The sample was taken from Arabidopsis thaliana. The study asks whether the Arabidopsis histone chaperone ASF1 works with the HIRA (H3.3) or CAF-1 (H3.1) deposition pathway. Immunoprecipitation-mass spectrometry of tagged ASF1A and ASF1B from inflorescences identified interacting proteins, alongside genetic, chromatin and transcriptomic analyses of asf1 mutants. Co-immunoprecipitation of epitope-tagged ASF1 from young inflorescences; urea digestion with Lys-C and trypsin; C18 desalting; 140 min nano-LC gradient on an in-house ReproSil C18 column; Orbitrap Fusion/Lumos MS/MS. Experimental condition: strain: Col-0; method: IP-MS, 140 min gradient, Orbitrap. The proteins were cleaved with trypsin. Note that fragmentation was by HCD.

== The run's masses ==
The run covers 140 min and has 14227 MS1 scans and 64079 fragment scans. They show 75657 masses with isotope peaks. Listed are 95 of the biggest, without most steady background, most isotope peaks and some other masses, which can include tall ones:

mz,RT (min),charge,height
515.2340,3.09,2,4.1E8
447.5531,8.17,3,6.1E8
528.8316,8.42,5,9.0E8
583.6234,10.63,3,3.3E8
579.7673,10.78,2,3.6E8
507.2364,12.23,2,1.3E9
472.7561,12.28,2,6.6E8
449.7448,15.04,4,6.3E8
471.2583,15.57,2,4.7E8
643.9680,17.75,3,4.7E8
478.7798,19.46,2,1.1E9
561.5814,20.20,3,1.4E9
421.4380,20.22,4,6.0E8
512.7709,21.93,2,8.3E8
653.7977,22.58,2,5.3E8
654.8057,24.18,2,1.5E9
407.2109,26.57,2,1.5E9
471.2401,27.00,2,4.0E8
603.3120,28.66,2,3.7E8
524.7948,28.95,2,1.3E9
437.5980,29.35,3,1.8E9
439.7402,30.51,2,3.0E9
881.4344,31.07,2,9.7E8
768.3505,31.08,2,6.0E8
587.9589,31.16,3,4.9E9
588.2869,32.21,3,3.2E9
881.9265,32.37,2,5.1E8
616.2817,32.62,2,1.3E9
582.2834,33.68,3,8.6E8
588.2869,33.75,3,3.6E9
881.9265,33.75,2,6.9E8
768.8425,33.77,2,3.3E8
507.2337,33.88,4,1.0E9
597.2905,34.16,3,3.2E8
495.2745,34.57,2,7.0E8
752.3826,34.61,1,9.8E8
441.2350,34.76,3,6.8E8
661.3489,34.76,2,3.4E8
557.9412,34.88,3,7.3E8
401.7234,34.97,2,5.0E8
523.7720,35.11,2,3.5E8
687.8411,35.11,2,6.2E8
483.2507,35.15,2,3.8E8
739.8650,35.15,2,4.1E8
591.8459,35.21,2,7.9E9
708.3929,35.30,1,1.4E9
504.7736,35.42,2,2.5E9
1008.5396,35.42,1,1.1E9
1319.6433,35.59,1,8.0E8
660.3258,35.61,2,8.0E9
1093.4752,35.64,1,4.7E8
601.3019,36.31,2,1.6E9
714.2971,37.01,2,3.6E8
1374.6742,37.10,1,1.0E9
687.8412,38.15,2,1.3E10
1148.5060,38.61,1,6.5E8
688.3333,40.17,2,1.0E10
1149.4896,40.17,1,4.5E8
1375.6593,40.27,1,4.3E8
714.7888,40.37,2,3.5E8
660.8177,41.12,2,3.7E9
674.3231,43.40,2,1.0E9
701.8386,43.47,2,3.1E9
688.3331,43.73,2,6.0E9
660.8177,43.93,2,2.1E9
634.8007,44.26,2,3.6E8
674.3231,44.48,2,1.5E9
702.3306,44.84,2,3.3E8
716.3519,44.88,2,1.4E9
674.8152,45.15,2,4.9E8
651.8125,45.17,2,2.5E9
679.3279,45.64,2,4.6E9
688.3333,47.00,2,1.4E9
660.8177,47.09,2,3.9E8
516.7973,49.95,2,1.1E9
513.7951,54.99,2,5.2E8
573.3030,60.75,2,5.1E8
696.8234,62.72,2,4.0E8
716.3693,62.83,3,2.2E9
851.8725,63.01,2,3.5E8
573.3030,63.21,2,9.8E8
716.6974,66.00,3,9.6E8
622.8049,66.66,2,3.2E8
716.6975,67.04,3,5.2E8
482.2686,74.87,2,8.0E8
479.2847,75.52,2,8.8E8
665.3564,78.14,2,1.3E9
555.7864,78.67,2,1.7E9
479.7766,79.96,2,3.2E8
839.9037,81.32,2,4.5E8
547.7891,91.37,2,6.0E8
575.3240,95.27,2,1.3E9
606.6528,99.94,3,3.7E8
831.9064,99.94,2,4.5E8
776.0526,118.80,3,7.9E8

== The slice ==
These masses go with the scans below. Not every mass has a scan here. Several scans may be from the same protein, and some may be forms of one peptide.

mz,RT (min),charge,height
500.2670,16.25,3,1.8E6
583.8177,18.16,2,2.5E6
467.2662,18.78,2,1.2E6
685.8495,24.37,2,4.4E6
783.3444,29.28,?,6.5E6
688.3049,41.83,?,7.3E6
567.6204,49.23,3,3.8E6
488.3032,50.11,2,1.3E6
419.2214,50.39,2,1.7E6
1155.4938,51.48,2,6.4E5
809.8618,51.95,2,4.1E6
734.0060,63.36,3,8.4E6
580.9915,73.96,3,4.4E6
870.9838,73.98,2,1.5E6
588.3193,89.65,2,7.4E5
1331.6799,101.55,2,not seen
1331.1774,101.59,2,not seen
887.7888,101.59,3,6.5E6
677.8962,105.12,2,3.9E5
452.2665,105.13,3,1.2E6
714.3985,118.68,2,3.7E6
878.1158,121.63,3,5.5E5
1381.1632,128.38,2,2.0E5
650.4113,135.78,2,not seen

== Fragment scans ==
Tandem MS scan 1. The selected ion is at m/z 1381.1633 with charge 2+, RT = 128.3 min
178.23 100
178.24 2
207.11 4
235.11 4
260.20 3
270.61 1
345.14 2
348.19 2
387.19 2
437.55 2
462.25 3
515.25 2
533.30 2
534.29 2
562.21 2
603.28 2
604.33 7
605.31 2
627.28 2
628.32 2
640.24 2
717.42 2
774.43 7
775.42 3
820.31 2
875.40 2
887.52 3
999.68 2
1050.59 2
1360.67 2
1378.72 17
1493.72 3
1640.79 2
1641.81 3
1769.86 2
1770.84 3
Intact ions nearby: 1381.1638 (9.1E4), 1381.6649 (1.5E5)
Candidate: SFLSADANSVEFDPSGSYLGIAASDIK [confident, 99%]
Source protein: Pre-mRNA-processing factor 19 homolog 2 (PRP19B, O22785)
Labelled peaks: 207.11 (a2); 235.11 (b2); 260.20 (y2); 348.19 (b3); 387.19 (int(LSAD)); 462.25 (y4); 533.30 (y5); 603.28 (b6-H2O); 604.33 (y6); 717.42 (y7); 774.43 (y8); 875.40 (b9-H2O); 887.52 (y9); 1050.59 (y10); 1378.72 (y14); 1493.72 (y15); 1640.79 (y16); 1769.86 (y17)

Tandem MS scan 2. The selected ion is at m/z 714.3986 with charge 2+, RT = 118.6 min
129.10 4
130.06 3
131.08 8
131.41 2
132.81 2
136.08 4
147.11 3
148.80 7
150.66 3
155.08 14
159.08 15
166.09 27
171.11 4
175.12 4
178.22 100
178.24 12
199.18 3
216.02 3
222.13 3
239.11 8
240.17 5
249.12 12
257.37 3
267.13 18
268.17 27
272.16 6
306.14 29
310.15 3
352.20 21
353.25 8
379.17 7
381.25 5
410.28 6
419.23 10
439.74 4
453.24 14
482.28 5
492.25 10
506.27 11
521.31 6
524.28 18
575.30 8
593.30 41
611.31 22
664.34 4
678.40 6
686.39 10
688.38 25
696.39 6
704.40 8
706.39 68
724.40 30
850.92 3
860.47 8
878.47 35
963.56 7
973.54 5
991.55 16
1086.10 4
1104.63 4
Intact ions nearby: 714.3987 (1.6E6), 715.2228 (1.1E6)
Candidate: TLHTASIPGLLGTF [confident, 99%]
Source protein: Pre-mRNA-processing factor 19 homolog 2 (PRP19B, O22785)
Labelled peaks: 131.08 (int(AS-CO)); 155.08 (int(PG)); 159.08 (int(AS)); 166.09 (y1); 171.11 (int(GL)); 239.11 (int(HT)); 249.12 (y2-H2O); 267.13 (y2); 268.17 (int(IPG)); 272.16 (int(ASI)); 306.14 (y3-H2O); 310.15 (int(HTA)); 352.20 (b3); 381.25 (int(IPGL)); 419.23 (y4-H2O); 439.74 (b9^2); 453.24 (b4); 506.27 (b5-H2O); 524.28 (b5); 593.30 (b6-H2O); 611.31 (b6); 686.39 (y7-H2O); 704.40 (y7); 706.39 (b7-H2O); 724.40 (b7); 860.47 (b9-H2O); 878.47 (b9); 963.56 (a10); 973.54 (b10-H2O); 991.55 (b10)

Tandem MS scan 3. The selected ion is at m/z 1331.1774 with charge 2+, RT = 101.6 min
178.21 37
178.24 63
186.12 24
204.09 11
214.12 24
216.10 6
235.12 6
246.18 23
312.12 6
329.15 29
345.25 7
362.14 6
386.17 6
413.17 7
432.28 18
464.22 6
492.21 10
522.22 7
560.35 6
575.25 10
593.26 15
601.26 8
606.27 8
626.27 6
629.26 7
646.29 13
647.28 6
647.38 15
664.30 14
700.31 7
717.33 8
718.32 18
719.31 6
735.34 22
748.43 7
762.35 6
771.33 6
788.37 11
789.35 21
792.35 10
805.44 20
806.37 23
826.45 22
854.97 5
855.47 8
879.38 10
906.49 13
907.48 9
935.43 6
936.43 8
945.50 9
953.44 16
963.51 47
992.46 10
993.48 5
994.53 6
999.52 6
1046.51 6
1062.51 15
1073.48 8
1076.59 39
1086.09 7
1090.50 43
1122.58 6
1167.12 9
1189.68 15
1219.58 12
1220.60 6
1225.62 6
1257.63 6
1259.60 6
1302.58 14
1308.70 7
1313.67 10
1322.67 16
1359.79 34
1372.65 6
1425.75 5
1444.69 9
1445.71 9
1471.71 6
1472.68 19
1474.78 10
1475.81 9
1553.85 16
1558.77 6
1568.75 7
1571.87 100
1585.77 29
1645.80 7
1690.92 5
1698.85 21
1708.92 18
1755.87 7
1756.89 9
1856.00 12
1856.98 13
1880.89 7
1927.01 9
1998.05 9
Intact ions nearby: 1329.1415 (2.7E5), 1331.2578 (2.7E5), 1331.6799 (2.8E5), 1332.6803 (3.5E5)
Candidate: NVDYTAAAFHPDGLILGTGTSQSVVK [confident, 99%]
Source protein: Pre-mRNA-processing factor 19 homolog 2 (PRP19B, O22785)
Labelled peaks: 186.12 (a2); 214.12 (b2); 216.10 (int(SQ)); 235.12 (int(HP)); 246.18 (y2); 312.12 (b3-NH3); 329.15 (b3); 345.25 (y3); 432.28 (y4); 464.22 (a4); 492.21 (b4); 560.35 (y5); 575.25 (b5-H2O); 593.26 (b5); 646.29 (b6-H2O); 647.28 (b6-NH3); 647.38 (y6); 664.30 (b6); 717.33 (b7-H2O); 718.32 (b7-NH3); 735.34 (b7); 748.43 (y7); 788.37 (b8-H2O); 789.35 (b8-NH3); 805.44 (y8); 806.37 (b8); 854.97 (y17^2); 855.47 (y17^2 isotope); 906.49 (y9); 935.43 (b9-H2O); 945.50 (y10-H2O); 953.44 (b9); 963.51 (y10); 1062.51 (a10); 1073.48 (b10-NH3); 1076.59 (y11); 1090.50 (b10); 1167.12 (y23^2); 1189.68 (y12); 1302.58 (b12); 1322.67 (p-NH3^2); 1359.79 (y14); 1444.69 (a14); 1472.68 (b14); 1553.85 (y16-H2O); 1568.75 (b15-NH3); 1571.87 (y16); 1585.77 (b15); 1690.92 (y17-H2O); 1698.85 (b16); 1708.92 (y17); 1755.87 (b17); 1756.89 (b17 isotope); 1856.00 (y18); 1927.01 (y19); 1998.05 (y20)
Probable co-eluting peptide: GVNPDEAVAYGAAVQGGILSGEGGDETK [z=2] - 606.27 (y6); 992.46 (y10); 1219.58 (y13); 1645.80 (y18)

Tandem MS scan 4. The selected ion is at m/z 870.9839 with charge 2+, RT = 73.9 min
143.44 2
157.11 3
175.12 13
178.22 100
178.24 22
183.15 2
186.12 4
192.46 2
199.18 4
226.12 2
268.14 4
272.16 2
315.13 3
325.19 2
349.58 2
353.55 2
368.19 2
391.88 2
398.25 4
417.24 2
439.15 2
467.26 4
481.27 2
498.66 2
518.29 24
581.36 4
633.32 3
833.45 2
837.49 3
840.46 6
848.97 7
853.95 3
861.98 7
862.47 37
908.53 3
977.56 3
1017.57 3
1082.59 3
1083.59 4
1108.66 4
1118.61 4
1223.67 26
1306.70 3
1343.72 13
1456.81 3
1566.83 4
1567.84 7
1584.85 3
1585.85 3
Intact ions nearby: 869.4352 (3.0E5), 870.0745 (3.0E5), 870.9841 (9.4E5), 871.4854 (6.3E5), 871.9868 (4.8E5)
Candidate: RQIPQTLASIDTLER [confident, 99%]
Source protein: Pre-mRNA-processing factor 19 homolog 2 (PRP19B, O22785)
Labelled peaks: 157.11 (y1-H2O); 175.12 (y1); 226.12 (int(PQ)); 268.14 (b2-NH3); 398.25 (b3); 417.24 (y3); 467.26 (int(QIPQ)); 518.29 (y4); 633.32 (y5); 833.45 (y7); 837.49 (b7); 861.98 (p-H2O^2); 862.47 (p-NH3^2); 908.53 (b8); 977.56 (b9-H2O); 1017.57 (y9); 1108.66 (b10); 1118.61 (y10); 1223.67 (b11); 1306.70 (b12-H2O); 1343.72 (y12); 1456.81 (y13); 1566.83 (b14); 1567.84 (y14-NH3); 1584.85 (y14); 1585.85 (y14 isotope)

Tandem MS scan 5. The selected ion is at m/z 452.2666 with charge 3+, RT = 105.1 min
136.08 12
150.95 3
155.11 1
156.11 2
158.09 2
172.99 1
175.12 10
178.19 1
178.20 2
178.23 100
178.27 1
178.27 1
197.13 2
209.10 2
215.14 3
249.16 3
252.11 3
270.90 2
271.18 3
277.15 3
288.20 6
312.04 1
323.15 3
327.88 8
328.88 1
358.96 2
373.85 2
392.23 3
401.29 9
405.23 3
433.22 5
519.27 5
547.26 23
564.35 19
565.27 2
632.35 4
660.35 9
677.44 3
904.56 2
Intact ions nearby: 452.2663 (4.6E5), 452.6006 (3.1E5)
Candidate: ELAHNLLYLLR [confident, 99%]
Source protein: Glycosyl transferase family 1 domain-containing protein (AXX17_At1g46710, A0A178W8N8)
Labelled peaks: 136.08 (immonium Y); 158.09 (y1-NH3); 175.12 (y1); 209.10 (int(AH)); 215.14 (a2); 249.16 (int(LY-CO)); 252.11 (int(HN)); 271.18 (y2-NH3); 277.15 (int(LY)); 288.20 (y2); 323.15 (int(AHN)); 401.29 (y3); 433.22 (b4-H2O); 547.26 (b5-H2O); 564.35 (y4); 565.27 (b5); 660.35 (b6-H2O); 677.44 (y5); 904.56 (y7)

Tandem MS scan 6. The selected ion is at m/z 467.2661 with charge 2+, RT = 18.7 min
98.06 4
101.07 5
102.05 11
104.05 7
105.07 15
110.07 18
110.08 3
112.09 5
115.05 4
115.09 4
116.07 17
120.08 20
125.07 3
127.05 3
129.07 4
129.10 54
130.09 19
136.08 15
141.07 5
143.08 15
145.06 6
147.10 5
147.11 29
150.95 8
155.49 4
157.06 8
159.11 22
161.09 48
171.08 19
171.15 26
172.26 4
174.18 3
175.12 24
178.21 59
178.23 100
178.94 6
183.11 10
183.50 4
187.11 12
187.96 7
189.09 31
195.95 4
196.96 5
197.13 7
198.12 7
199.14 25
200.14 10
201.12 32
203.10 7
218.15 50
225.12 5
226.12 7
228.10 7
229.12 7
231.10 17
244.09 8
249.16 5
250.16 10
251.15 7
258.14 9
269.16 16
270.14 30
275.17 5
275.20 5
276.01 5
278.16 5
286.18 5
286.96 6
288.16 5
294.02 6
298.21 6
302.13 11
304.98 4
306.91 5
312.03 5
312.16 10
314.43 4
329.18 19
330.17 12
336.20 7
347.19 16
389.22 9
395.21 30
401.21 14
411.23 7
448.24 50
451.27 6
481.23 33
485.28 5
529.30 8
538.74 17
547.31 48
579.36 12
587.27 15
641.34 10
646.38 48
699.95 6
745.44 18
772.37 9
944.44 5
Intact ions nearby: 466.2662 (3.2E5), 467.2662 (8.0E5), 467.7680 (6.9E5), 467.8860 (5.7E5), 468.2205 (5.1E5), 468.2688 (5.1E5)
Candidate: TSVVVTEAK [confident, 99%]
Source protein: Transcription initiation factor TFIID subunit 11 (TAF11, Q9M565)
Labelled peaks: 102.05 (immonium E); 129.10 (y1-H2O); 130.09 (y1-NH3); 147.11 (y1); 161.09 (a2); 171.08 (b2-H2O); 189.09 (b2); 200.14 (y2-H2O); 201.12 (y2-NH3); 218.15 (y2); 270.14 (b3-H2O); 286.18 (int(SVV)); 288.16 (b3); 298.21 (int(VVV)); 302.13 (int(TEA)); 329.18 (y3-H2O); 330.17 (y3-NH3); 347.19 (y3); 448.24 (y4); 529.30 (y5-H2O); 547.31 (y5); 646.38 (y6); 745.44 (y7)

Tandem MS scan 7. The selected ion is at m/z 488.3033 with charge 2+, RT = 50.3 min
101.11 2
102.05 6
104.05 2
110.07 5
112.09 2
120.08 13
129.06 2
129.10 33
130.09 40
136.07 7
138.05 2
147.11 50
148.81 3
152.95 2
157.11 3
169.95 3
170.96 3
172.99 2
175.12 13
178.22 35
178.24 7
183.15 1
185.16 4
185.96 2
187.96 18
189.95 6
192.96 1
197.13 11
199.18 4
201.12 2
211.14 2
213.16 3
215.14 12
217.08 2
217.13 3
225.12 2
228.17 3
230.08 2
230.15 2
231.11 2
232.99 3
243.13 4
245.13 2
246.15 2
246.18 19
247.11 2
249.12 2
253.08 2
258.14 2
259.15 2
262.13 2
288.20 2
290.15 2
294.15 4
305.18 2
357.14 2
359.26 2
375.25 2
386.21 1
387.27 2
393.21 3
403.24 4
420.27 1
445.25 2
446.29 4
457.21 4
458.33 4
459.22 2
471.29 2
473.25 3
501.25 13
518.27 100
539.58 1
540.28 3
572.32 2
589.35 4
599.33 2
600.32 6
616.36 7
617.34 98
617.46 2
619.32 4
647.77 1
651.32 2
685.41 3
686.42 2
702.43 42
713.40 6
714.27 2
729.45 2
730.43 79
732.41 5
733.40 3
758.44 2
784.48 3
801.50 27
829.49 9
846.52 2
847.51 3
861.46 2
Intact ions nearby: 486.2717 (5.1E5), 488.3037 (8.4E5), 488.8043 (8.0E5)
Candidate: RFVDVLVK [confident, 99%]
Source protein: Glycosyl transferase family 1 domain-containing protein (AXX17_At1g46710, A0A178W8N8)
Labelled peaks: 101.11 (immonium K); 112.09 (immonium R-NH3); 120.08 (immonium F); 129.10 (y1-H2O); 130.09 (y1-NH3); 147.11 (y1); 185.16 (int(VL-CO)); 213.16 (int(VL)); 228.17 (y2-H2O); 246.18 (y2); 359.26 (y3); 375.25 (a3); 403.24 (b3); 458.33 (y4); 501.25 (b4-NH3); 518.27 (b4); 589.35 (a5); 599.33 (b5-H2O); 600.32 (b5-NH3); 617.34 (b5); 702.43 (a6); 713.40 (b6-NH3); 730.43 (b6); 801.50 (a7); 829.49 (b7)

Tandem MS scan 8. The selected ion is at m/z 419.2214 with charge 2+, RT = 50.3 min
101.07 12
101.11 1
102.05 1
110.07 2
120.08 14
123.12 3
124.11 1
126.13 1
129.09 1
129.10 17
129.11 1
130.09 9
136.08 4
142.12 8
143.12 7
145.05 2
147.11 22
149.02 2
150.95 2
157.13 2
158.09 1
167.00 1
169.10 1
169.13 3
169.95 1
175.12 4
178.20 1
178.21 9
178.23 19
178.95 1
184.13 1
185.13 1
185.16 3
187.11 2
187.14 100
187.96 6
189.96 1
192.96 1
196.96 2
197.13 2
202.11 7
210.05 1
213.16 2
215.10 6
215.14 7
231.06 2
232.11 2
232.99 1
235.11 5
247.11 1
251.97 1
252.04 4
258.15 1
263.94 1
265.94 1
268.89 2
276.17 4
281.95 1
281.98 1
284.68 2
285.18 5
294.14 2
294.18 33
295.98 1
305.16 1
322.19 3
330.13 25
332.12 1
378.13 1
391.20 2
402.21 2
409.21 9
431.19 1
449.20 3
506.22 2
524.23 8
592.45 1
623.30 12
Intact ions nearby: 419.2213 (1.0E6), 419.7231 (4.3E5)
Candidate: TIVDDFK [confident, 99%]
Source protein: Myrosinase 1 (TGG1, P37702)
Labelled peaks: 101.11 (immonium K); 120.08 (immonium F); 129.10 (y1-H2O); 130.09 (y1-NH3); 147.11 (y1); 185.16 (int(IV-CO)); 187.11 (int(VD-CO)); 187.14 (a2); 197.13 (b2-H2O); 213.16 (int(IV)); 215.10 (int(VD)); 215.14 (b2); 231.06 (int(DD)); 276.17 (y2-H2O); 294.18 (y2); 330.13 (int(VDD)); 378.13 (int(DDF)); 391.20 (y3-H2O); 409.21 (y3); 506.22 (y4-H2O); 524.23 (y4); 623.30 (y5)

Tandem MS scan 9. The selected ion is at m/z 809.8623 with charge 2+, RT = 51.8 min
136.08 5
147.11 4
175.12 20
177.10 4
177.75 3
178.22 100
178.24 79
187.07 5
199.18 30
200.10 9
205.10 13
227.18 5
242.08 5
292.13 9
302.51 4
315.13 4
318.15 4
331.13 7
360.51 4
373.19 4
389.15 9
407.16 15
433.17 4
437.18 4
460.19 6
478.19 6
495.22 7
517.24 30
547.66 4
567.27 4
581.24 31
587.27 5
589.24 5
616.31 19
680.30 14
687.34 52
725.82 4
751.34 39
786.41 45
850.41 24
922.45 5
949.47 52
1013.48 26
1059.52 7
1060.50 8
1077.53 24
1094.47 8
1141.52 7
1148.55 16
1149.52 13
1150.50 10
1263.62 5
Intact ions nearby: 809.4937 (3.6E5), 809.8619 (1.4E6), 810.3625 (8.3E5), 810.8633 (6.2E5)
Candidate: FGSDAQYVAVGSM[+15.9949]DR [confident, 99%]
Source protein: Pre-mRNA-processing factor 19 homolog 2 (PRP19B, O22785)
Labelled peaks: 136.08 (immonium Y); 175.12 (y1); 177.10 (a2); 205.10 (b2); 292.13 (b3); 315.13 (int(DAQ)); 389.15 (b4-H2O); 407.16 (b4); 437.18 (y3); 460.19 (b5-H2O); 478.19 (b5); 517.24 (y5-CH4SO); 581.24 (y5); 616.31 (y6-CH4SO); 680.30 (y6); 687.34 (y7-CH4SO); 751.34 (y7); 786.41 (y8-CH4SO); 850.41 (y8); 949.47 (y9-CH4SO); 1013.48 (y9); 1077.53 (y10-CH4SO); 1141.52 (y10)

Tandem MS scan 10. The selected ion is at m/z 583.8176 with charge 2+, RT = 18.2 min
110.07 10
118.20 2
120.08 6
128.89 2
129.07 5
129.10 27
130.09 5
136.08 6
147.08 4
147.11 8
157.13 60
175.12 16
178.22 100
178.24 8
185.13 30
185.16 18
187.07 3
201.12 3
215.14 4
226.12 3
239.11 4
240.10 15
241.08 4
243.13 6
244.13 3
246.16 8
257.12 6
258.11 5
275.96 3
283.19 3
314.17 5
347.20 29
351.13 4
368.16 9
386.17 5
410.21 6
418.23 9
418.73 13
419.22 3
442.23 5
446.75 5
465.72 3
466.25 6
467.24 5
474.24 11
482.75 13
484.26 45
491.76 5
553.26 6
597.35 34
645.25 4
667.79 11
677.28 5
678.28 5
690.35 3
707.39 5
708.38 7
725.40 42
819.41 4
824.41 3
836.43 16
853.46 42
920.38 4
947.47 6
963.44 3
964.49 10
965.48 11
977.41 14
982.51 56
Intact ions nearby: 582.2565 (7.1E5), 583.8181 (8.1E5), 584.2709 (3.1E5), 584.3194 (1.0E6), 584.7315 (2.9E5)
Candidate: ALEQQLHTAR [confident, 99%]
Source protein: Pre-mRNA-processing factor 19 homolog 2 (PRP19B, O22785) (or a close relative)
Labelled peaks: 110.07 (immonium H); 157.13 (a2); 175.12 (y1); 185.13 (b2); 215.14 (int(LE-CO)); 239.11 (int(HT)); 240.10 (int(EQ-H2O)); 243.13 (int(LE)); 246.16 (y2); 257.12 (int(QQ)); 258.11 (int(EQ)); 314.17 (b3); 347.20 (y3); 368.16 (int(EQQ-H2O)); 386.17 (int(EQQ)); 418.23 (y7-H2O^2); 418.73 (y7-NH3^2); 442.23 (b4); 466.25 (y4-H2O); 482.75 (y8-H2O^2); 484.26 (y4); 491.76 (y8^2); 553.26 (b5-NH3); 597.35 (y5); 707.39 (y6-H2O); 708.38 (y6-NH3); 725.40 (y6); 836.43 (y7-NH3); 853.46 (y7); 964.49 (y8-H2O); 965.48 (y8-NH3); 982.51 (y8)

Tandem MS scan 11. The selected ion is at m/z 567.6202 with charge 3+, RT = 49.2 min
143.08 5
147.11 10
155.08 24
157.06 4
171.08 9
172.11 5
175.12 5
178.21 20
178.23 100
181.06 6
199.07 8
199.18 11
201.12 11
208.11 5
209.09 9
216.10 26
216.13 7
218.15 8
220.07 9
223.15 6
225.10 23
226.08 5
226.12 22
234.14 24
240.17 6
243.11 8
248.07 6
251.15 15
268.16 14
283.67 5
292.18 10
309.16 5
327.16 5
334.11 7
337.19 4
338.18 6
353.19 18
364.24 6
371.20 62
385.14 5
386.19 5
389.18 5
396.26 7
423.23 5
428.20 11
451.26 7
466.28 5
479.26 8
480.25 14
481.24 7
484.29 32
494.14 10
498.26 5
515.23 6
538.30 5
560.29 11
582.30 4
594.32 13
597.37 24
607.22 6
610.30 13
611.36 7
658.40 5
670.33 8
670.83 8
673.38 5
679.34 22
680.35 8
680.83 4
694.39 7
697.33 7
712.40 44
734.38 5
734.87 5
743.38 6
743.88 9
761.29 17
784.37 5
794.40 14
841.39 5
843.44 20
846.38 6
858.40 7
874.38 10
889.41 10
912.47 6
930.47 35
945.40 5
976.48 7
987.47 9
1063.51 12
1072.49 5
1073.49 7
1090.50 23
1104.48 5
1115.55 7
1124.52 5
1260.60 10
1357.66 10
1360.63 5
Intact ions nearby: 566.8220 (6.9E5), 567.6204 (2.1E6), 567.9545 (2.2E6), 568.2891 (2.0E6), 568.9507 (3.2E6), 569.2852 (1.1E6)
Candidate: TNKPGIC[+57.0215]SMDILHSK [confident, 99%]
Source protein: Pre-mRNA-processing factor 19 homolog 2 (PRP19B, O22785)
Labelled peaks: 147.11 (y1); 155.08 (int(PG)); 199.07 (b2-NH3); 216.10 (b2); 216.13 (y2-H2O); 220.07 (int(C[+57.0215]S-CO)); 223.15 (int(LH-CO)); 225.10 (int(HS)); 234.14 (y2); 248.07 (int(C[+57.0215]S)); 251.15 (int(LH)); 268.16 (int(PGI)); 327.16 (b3-NH3); 334.11 (int(SMD)); 338.18 (int(LHS)); 353.19 (y3-H2O); 364.24 (int(ILH)); 371.20 (y3); 386.19 (b7^2); 396.26 (int(KPGI)); 423.23 (b4-H2O); 428.20 (int(PGIC[+57.0215])); 451.26 (int(ILHS)); 466.28 (y4-H2O); 479.26 (int(DILH)); 481.24 (b5-NH3); 484.29 (y4); 494.14 (int(C[+57.0215]SMD)); 498.26 (b5); 594.32 (b6-NH3); 597.37 (y5); 611.36 (b6); 670.33 (y12-H2O^2); 670.83 (y12-H2O^2 isotope); 679.34 (y12^2); 694.39 (y6-H2O); 712.40 (y6); 734.38 (y13-H2O^2); 734.87 (y13-NH3^2); 743.38 (y13^2); 743.88 (y13^2 isotope); 841.39 (b8-NH3); 843.44 (y7); 912.47 (y8-H2O); 930.47 (y8); 1072.49 (y9-H2O); 1090.50 (y9); 1104.48 (b10); 1260.60 (y11); 1357.66 (y12)

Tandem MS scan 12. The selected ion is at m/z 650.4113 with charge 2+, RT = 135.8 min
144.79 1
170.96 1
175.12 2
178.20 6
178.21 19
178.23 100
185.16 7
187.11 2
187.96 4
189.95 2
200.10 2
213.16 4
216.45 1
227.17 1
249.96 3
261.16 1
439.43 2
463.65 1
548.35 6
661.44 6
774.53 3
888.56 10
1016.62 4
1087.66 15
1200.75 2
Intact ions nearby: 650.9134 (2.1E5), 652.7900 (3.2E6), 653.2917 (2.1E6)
Candidate: VLAQNLLFLLR [confident, 99%]
Source protein: a variant or close relative of Glycosyl transferase family 1 domain-containing protein (AXX17_At1g46710, A0A178W8N8)
Labelled peaks: 175.12 (y1); 185.16 (a2); 213.16 (b2); 548.35 (y4); 661.44 (y5); 774.53 (y6); 888.56 (y7); 1016.62 (y8); 1087.66 (y9); 1200.75 (y10)

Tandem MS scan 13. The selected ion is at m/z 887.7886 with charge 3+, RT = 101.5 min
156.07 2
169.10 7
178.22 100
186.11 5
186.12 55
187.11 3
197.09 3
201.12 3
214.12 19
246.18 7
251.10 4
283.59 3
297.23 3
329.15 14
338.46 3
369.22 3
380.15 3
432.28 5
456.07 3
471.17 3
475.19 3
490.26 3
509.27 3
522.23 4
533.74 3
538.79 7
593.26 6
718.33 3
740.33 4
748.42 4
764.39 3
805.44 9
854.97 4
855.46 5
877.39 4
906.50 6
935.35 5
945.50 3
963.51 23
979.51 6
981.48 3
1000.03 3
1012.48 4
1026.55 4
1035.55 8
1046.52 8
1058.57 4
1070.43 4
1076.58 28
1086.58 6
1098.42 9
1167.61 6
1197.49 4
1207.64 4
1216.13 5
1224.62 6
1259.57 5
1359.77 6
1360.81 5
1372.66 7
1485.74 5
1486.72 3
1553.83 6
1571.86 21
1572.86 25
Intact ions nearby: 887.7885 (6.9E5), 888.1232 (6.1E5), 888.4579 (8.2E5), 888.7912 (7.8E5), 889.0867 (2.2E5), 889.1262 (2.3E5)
The same neutral mass as scan 3, in a different charge state and at about the same time. Recurring here: scan 3's y2, y4, y7, y8, y9, y10, y14 and y16.
Candidate: NVDYTAAAFHPDGLILGTGTSQSVVK [confident, 99%]
Source protein: Pre-mRNA-processing factor 19 homolog 2 (PRP19B, O22785)
Labelled peaks: 169.10 (int(SV-H2O)); 186.12 (a2); 187.11 (int(SV)); 197.09 (b2-NH3); 214.12 (b2); 246.18 (y2); 329.15 (b3); 432.28 (y4); 475.19 (b4-NH3); 593.26 (b5); 748.42 (y7); 805.44 (y8); 906.50 (y9); 945.50 (y10-H2O); 963.51 (y10); 1026.55 (y21-NH3^2); 1224.62 (y24^2); 1359.77 (y14); 1571.86 (y16); 1572.86 (y16 isotope)

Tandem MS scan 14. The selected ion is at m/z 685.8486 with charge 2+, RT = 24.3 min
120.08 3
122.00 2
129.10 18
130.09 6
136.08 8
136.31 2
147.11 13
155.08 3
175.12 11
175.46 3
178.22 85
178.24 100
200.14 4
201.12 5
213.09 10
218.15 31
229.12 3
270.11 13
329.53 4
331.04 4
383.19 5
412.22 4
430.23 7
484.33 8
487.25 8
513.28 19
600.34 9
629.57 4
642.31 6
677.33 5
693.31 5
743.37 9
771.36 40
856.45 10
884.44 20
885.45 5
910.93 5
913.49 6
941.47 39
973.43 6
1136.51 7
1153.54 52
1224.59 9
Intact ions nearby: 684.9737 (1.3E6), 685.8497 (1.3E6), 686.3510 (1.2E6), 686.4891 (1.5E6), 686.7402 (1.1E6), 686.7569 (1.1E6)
Candidate: RAAVDEELGPDAK [confident, 99%]
Source protein: Pre-mRNA-processing factor 19 homolog 2 (PRP19B, O22785)
Labelled peaks: 129.10 (y1-H2O); 130.09 (y1-NH3); 147.11 (y1); 155.08 (int(GP)); 200.14 (y2-H2O); 201.12 (y2-NH3); 213.09 (int(PD)); 218.15 (y2); 270.11 (int(GPD)); 383.19 (int(LGPD)); 412.22 (y4-H2O); 430.23 (y4); 487.25 (y5); 513.28 (b5); 600.34 (y6); 642.31 (b6); 677.33 (p-NH3^2); 743.37 (a7); 771.36 (b7); 856.45 (a8); 884.44 (b8); 941.47 (b9); 973.43 (y9); 1136.51 (b11-NH3); 1153.54 (b11); 1224.59 (b12)

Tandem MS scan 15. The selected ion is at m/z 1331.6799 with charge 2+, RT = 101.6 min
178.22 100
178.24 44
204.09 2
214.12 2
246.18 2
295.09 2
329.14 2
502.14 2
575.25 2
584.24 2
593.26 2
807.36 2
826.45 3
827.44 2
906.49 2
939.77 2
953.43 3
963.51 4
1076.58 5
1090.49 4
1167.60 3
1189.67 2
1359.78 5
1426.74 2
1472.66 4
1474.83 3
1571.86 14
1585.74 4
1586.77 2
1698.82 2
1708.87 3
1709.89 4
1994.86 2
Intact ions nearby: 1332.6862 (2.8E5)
Candidate: NVDYTAAAFHPDGLILGTGTSQSVVK as its M+1 isotope [probable, 90%]
Source protein: Pre-mRNA-processing factor 19 homolog 2 (PRP19B, O22785)
Labelled peaks: 214.12 (b2); 246.18 (y2); 329.14 (b3); 575.25 (b5-H2O); 593.26 (b5); 906.49 (y9); 953.43 (b9); 963.51 (y10); 1076.58 (y11); 1090.49 (b10); 1189.67 (y12); 1359.78 (y14); 1472.66 (b14); 1474.83 (y15); 1571.86 (y16); 1585.74 (b15); 1698.82 (b16)

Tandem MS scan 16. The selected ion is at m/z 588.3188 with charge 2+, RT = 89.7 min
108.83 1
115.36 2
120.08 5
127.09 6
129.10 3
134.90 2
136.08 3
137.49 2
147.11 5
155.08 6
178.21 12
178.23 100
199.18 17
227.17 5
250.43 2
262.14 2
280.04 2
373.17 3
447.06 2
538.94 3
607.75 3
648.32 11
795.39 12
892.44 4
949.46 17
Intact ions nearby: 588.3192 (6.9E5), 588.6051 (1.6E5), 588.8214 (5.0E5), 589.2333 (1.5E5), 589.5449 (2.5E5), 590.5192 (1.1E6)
Candidate: LLGPFGSLEDK [confident, 99%]
Source protein: Glycosyl transferase family 1 domain-containing protein (AXX17_At1g46710, A0A178W8N8)
Labelled peaks: 120.08 (immonium F); 129.10 (y1-H2O); 147.11 (y1); 199.18 (a2); 227.17 (b2); 262.14 (y2); 373.17 (y3-H2O); 648.32 (y6); 795.39 (y7); 892.44 (y8); 949.46 (y9)

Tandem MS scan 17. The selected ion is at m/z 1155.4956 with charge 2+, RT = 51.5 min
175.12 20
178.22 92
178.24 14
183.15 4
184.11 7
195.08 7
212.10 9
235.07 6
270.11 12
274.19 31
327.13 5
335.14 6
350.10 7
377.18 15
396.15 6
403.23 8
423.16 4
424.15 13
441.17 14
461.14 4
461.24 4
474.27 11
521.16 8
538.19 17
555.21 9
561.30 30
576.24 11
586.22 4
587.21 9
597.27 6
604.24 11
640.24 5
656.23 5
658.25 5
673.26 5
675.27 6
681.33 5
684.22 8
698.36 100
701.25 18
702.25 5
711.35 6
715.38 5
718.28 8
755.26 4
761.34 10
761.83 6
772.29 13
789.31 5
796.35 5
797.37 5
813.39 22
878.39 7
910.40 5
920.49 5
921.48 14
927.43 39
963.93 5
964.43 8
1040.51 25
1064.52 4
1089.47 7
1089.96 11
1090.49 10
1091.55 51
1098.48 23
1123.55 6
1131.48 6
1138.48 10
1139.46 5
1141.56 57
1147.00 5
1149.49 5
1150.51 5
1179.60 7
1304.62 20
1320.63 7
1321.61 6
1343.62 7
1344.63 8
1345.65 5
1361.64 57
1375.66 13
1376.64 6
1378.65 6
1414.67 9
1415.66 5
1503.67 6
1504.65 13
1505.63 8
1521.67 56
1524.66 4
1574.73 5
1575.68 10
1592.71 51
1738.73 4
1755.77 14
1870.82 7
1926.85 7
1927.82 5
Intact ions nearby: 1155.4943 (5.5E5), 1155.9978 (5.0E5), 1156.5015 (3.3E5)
Candidate: NPGDGNYAC[+57.0215]GYTLNDHSAEVR [confident, 99%]
Source protein: Pre-mRNA-processing factor 19 homolog 2 (PRP19B, O22785)
Labelled peaks: 175.12 (y1); 184.11 (a2); 195.08 (b2-NH3); 212.10 (b2); 270.11 (int(PGD)); 274.19 (y2); 327.13 (int(PGDG)); 335.14 (int(GNY)); 403.23 (y3); 423.16 (b5-H2O); 424.15 (b5-NH3); 441.17 (b5); 474.27 (y4); 538.19 (b6-NH3); 555.21 (b6); 561.30 (y5); 604.24 (int(PGDGNY)); 698.36 (y6); 701.25 (b7-NH3); 718.28 (b7); 761.34 (y13^2); 772.29 (b8-NH3); 789.31 (b8); 796.35 (y7-NH3); 813.39 (y7); 878.39 (y15^2); 910.40 (y8-NH3); 927.43 (y8); 1040.51 (y9); 1089.47 (y20-H2O^2); 1089.96 (y20-NH3^2); 1098.48 (y20^2); 1123.55 (y10-H2O); 1141.56 (y10); 1304.62 (y11); 1343.62 (y12-H2O); 1344.63 (y12-NH3); 1361.64 (y12); 1503.67 (y13-H2O); 1504.65 (y13-NH3); 1521.67 (y13); 1575.68 (y14-NH3); 1592.71 (y14); 1738.73 (y15-NH3); 1755.77 (y15); 1926.85 (y17)

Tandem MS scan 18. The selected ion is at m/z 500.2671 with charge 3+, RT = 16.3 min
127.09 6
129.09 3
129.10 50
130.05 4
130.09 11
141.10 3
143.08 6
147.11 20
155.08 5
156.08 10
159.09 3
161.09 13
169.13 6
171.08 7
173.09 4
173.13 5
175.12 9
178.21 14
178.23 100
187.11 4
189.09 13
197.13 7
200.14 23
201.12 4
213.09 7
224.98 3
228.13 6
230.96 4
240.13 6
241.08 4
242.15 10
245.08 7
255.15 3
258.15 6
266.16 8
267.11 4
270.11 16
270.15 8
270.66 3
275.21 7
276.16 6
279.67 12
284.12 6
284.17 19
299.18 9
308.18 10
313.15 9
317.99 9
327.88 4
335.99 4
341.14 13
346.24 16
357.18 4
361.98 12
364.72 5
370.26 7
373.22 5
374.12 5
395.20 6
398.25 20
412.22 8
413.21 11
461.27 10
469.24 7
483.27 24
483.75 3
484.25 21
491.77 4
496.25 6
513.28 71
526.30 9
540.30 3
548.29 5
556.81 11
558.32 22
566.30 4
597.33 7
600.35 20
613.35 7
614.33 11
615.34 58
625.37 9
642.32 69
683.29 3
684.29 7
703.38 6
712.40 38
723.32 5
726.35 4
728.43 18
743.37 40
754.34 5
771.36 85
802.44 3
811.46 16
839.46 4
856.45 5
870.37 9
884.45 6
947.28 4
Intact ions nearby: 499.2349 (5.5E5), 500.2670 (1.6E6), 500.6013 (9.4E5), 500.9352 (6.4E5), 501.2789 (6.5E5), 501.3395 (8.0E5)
Against scan 14, the neutral mass is about 128.10 Da heavier. Recurring here: scan 14's b5, b6, b7, b8 and y1. Moved by the same mass: scan 14's y2 to 346.24 (y3 here), y4 to 558.32 (y5 here), y5 to 615.34 (y6 here), y6 to 728.43 (y7 here).
Candidate: RAAVDEELGPDAKK [confident, 99%]
Source protein: Pre-mRNA-processing factor 19 homolog 2 (PRP19B, O22785)
Labelled peaks: 129.10 (y1-H2O); 130.09 (y1-NH3); 147.11 (y1); 242.15 (int(AAV)); 270.11 (int(GPD)); 270.66 (y5-H2O^2); 275.21 (y2); 279.67 (y5^2); 284.12 (int(PDA)); 299.18 (b3); 308.18 (y6^2); 313.15 (b6-NH3^2); 341.14 (int(GPDA)); 346.24 (y3); 357.18 (int(AAVD)); 364.72 (y7^2); 370.26 (a4); 374.12 (int(DEE)); 398.25 (b4); 412.22 (int(PDAK)); 461.27 (y4); 496.25 (b5-NH3); 513.28 (b5); 558.32 (y5); 597.33 (y6-H2O); 614.33 (a6); 615.34 (y6); 642.32 (b6); 728.43 (y7); 743.37 (a7); 754.34 (b7-NH3); 771.36 (b7); 839.46 (y8-H2O); 884.45 (b8)

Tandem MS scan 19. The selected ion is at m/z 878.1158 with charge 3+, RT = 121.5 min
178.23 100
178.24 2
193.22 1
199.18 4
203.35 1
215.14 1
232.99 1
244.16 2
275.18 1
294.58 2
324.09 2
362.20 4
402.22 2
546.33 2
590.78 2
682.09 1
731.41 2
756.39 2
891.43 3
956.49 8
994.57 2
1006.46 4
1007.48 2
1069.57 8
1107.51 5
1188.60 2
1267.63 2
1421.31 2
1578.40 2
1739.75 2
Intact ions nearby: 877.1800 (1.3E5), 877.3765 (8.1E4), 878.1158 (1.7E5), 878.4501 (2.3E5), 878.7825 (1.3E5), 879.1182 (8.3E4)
Candidate: KLC[+57.0215]PGISAEIITELTDC[+57.0215]NAALSQK [probable, 90%]
Source protein: Pre-mRNA-processing factor 19 homolog 2 (PRP19B, O22785)
Labelled peaks: 362.20 (y3); 402.22 (b3); 546.33 (y5); 731.41 (y7); 756.39 (b7); 891.43 (y8); 956.49 (b9); 1006.46 (y9); 1069.57 (b10); 1107.51 (y10)

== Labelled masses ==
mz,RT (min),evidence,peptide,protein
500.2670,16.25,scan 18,RAAVDEELGPDAKK,PRP19B
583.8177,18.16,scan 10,ALEQQLHTAR,PRP19B (or a close relative)
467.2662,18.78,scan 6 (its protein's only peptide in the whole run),TSVVVTEAK,TAF11 (rests on one peptide)
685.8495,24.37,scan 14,RAAVDEELGPDAK,PRP19B
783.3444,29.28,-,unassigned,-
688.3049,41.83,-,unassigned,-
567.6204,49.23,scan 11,TNKPGIC[+57.0215]SMDILHSK,PRP19B
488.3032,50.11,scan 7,RFVDVLVK,Glycosyl transferase family 1 domain-containing protein (A0A178W8N8)
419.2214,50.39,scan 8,TIVDDFK,TGG1
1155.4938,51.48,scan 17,NPGDGNYAC[+57.0215]GYTLNDHSAEVR,PRP19B
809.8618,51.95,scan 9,FGSDAQYVAVGSM[+15.9949]DR,PRP19B
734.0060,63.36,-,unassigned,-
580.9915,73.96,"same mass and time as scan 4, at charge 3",RQIPQTLASIDTLER,PRP19B
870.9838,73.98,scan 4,RQIPQTLASIDTLER,PRP19B
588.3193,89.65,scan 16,LLGPFGSLEDK,Glycosyl transferase family 1 domain-containing protein (A0A178W8N8)
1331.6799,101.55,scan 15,NVDYTAAAFHPDGLILGTGTSQSVVK as its M+1 isotope,PRP19B
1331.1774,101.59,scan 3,NVDYTAAAFHPDGLILGTGTSQSVVK,PRP19B
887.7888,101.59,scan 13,NVDYTAAAFHPDGLILGTGTSQSVVK,PRP19B
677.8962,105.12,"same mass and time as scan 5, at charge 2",ELAHNLLYLLR,Glycosyl transferase family 1 domain-containing protein (A0A178W8N8)
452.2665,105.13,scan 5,ELAHNLLYLLR,Glycosyl transferase family 1 domain-containing protein (A0A178W8N8)
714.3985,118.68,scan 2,TLHTASIPGLLGTF,PRP19B
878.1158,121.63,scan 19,KLC[+57.0215]PGISAEIITELTDC[+57.0215]NAALSQK,PRP19B
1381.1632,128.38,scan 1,SFLSADANSVEFDPSGSYLGIAASDIK,PRP19B
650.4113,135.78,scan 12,VLAQNLLFLLR,a variant or close relative of Glycosyl transferase family 1 domain-containing protein (A0A178W8N8)

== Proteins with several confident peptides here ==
- Scans 1, 2, 3, 4, 9, 10, 11, 13, 14, 15, 17, 18 and 19: 11 peptides of Pre-mRNA-processing factor 19 homolog 2 (PRP19B, O22785). These scans cover residues 63-76, 89-98, 154-190, 194-208, 220-234, 293-313, 353-378, 431-457 and 488-502 of its 525 residues. 1 of the peptides could also come from a close relative.
- Scans 5, 7, 12 and 16: 4 peptides of Glycosyl transferase family 1 domain-containing protein (AXX17_At1g46710, A0A178W8N8) or of its close relatives.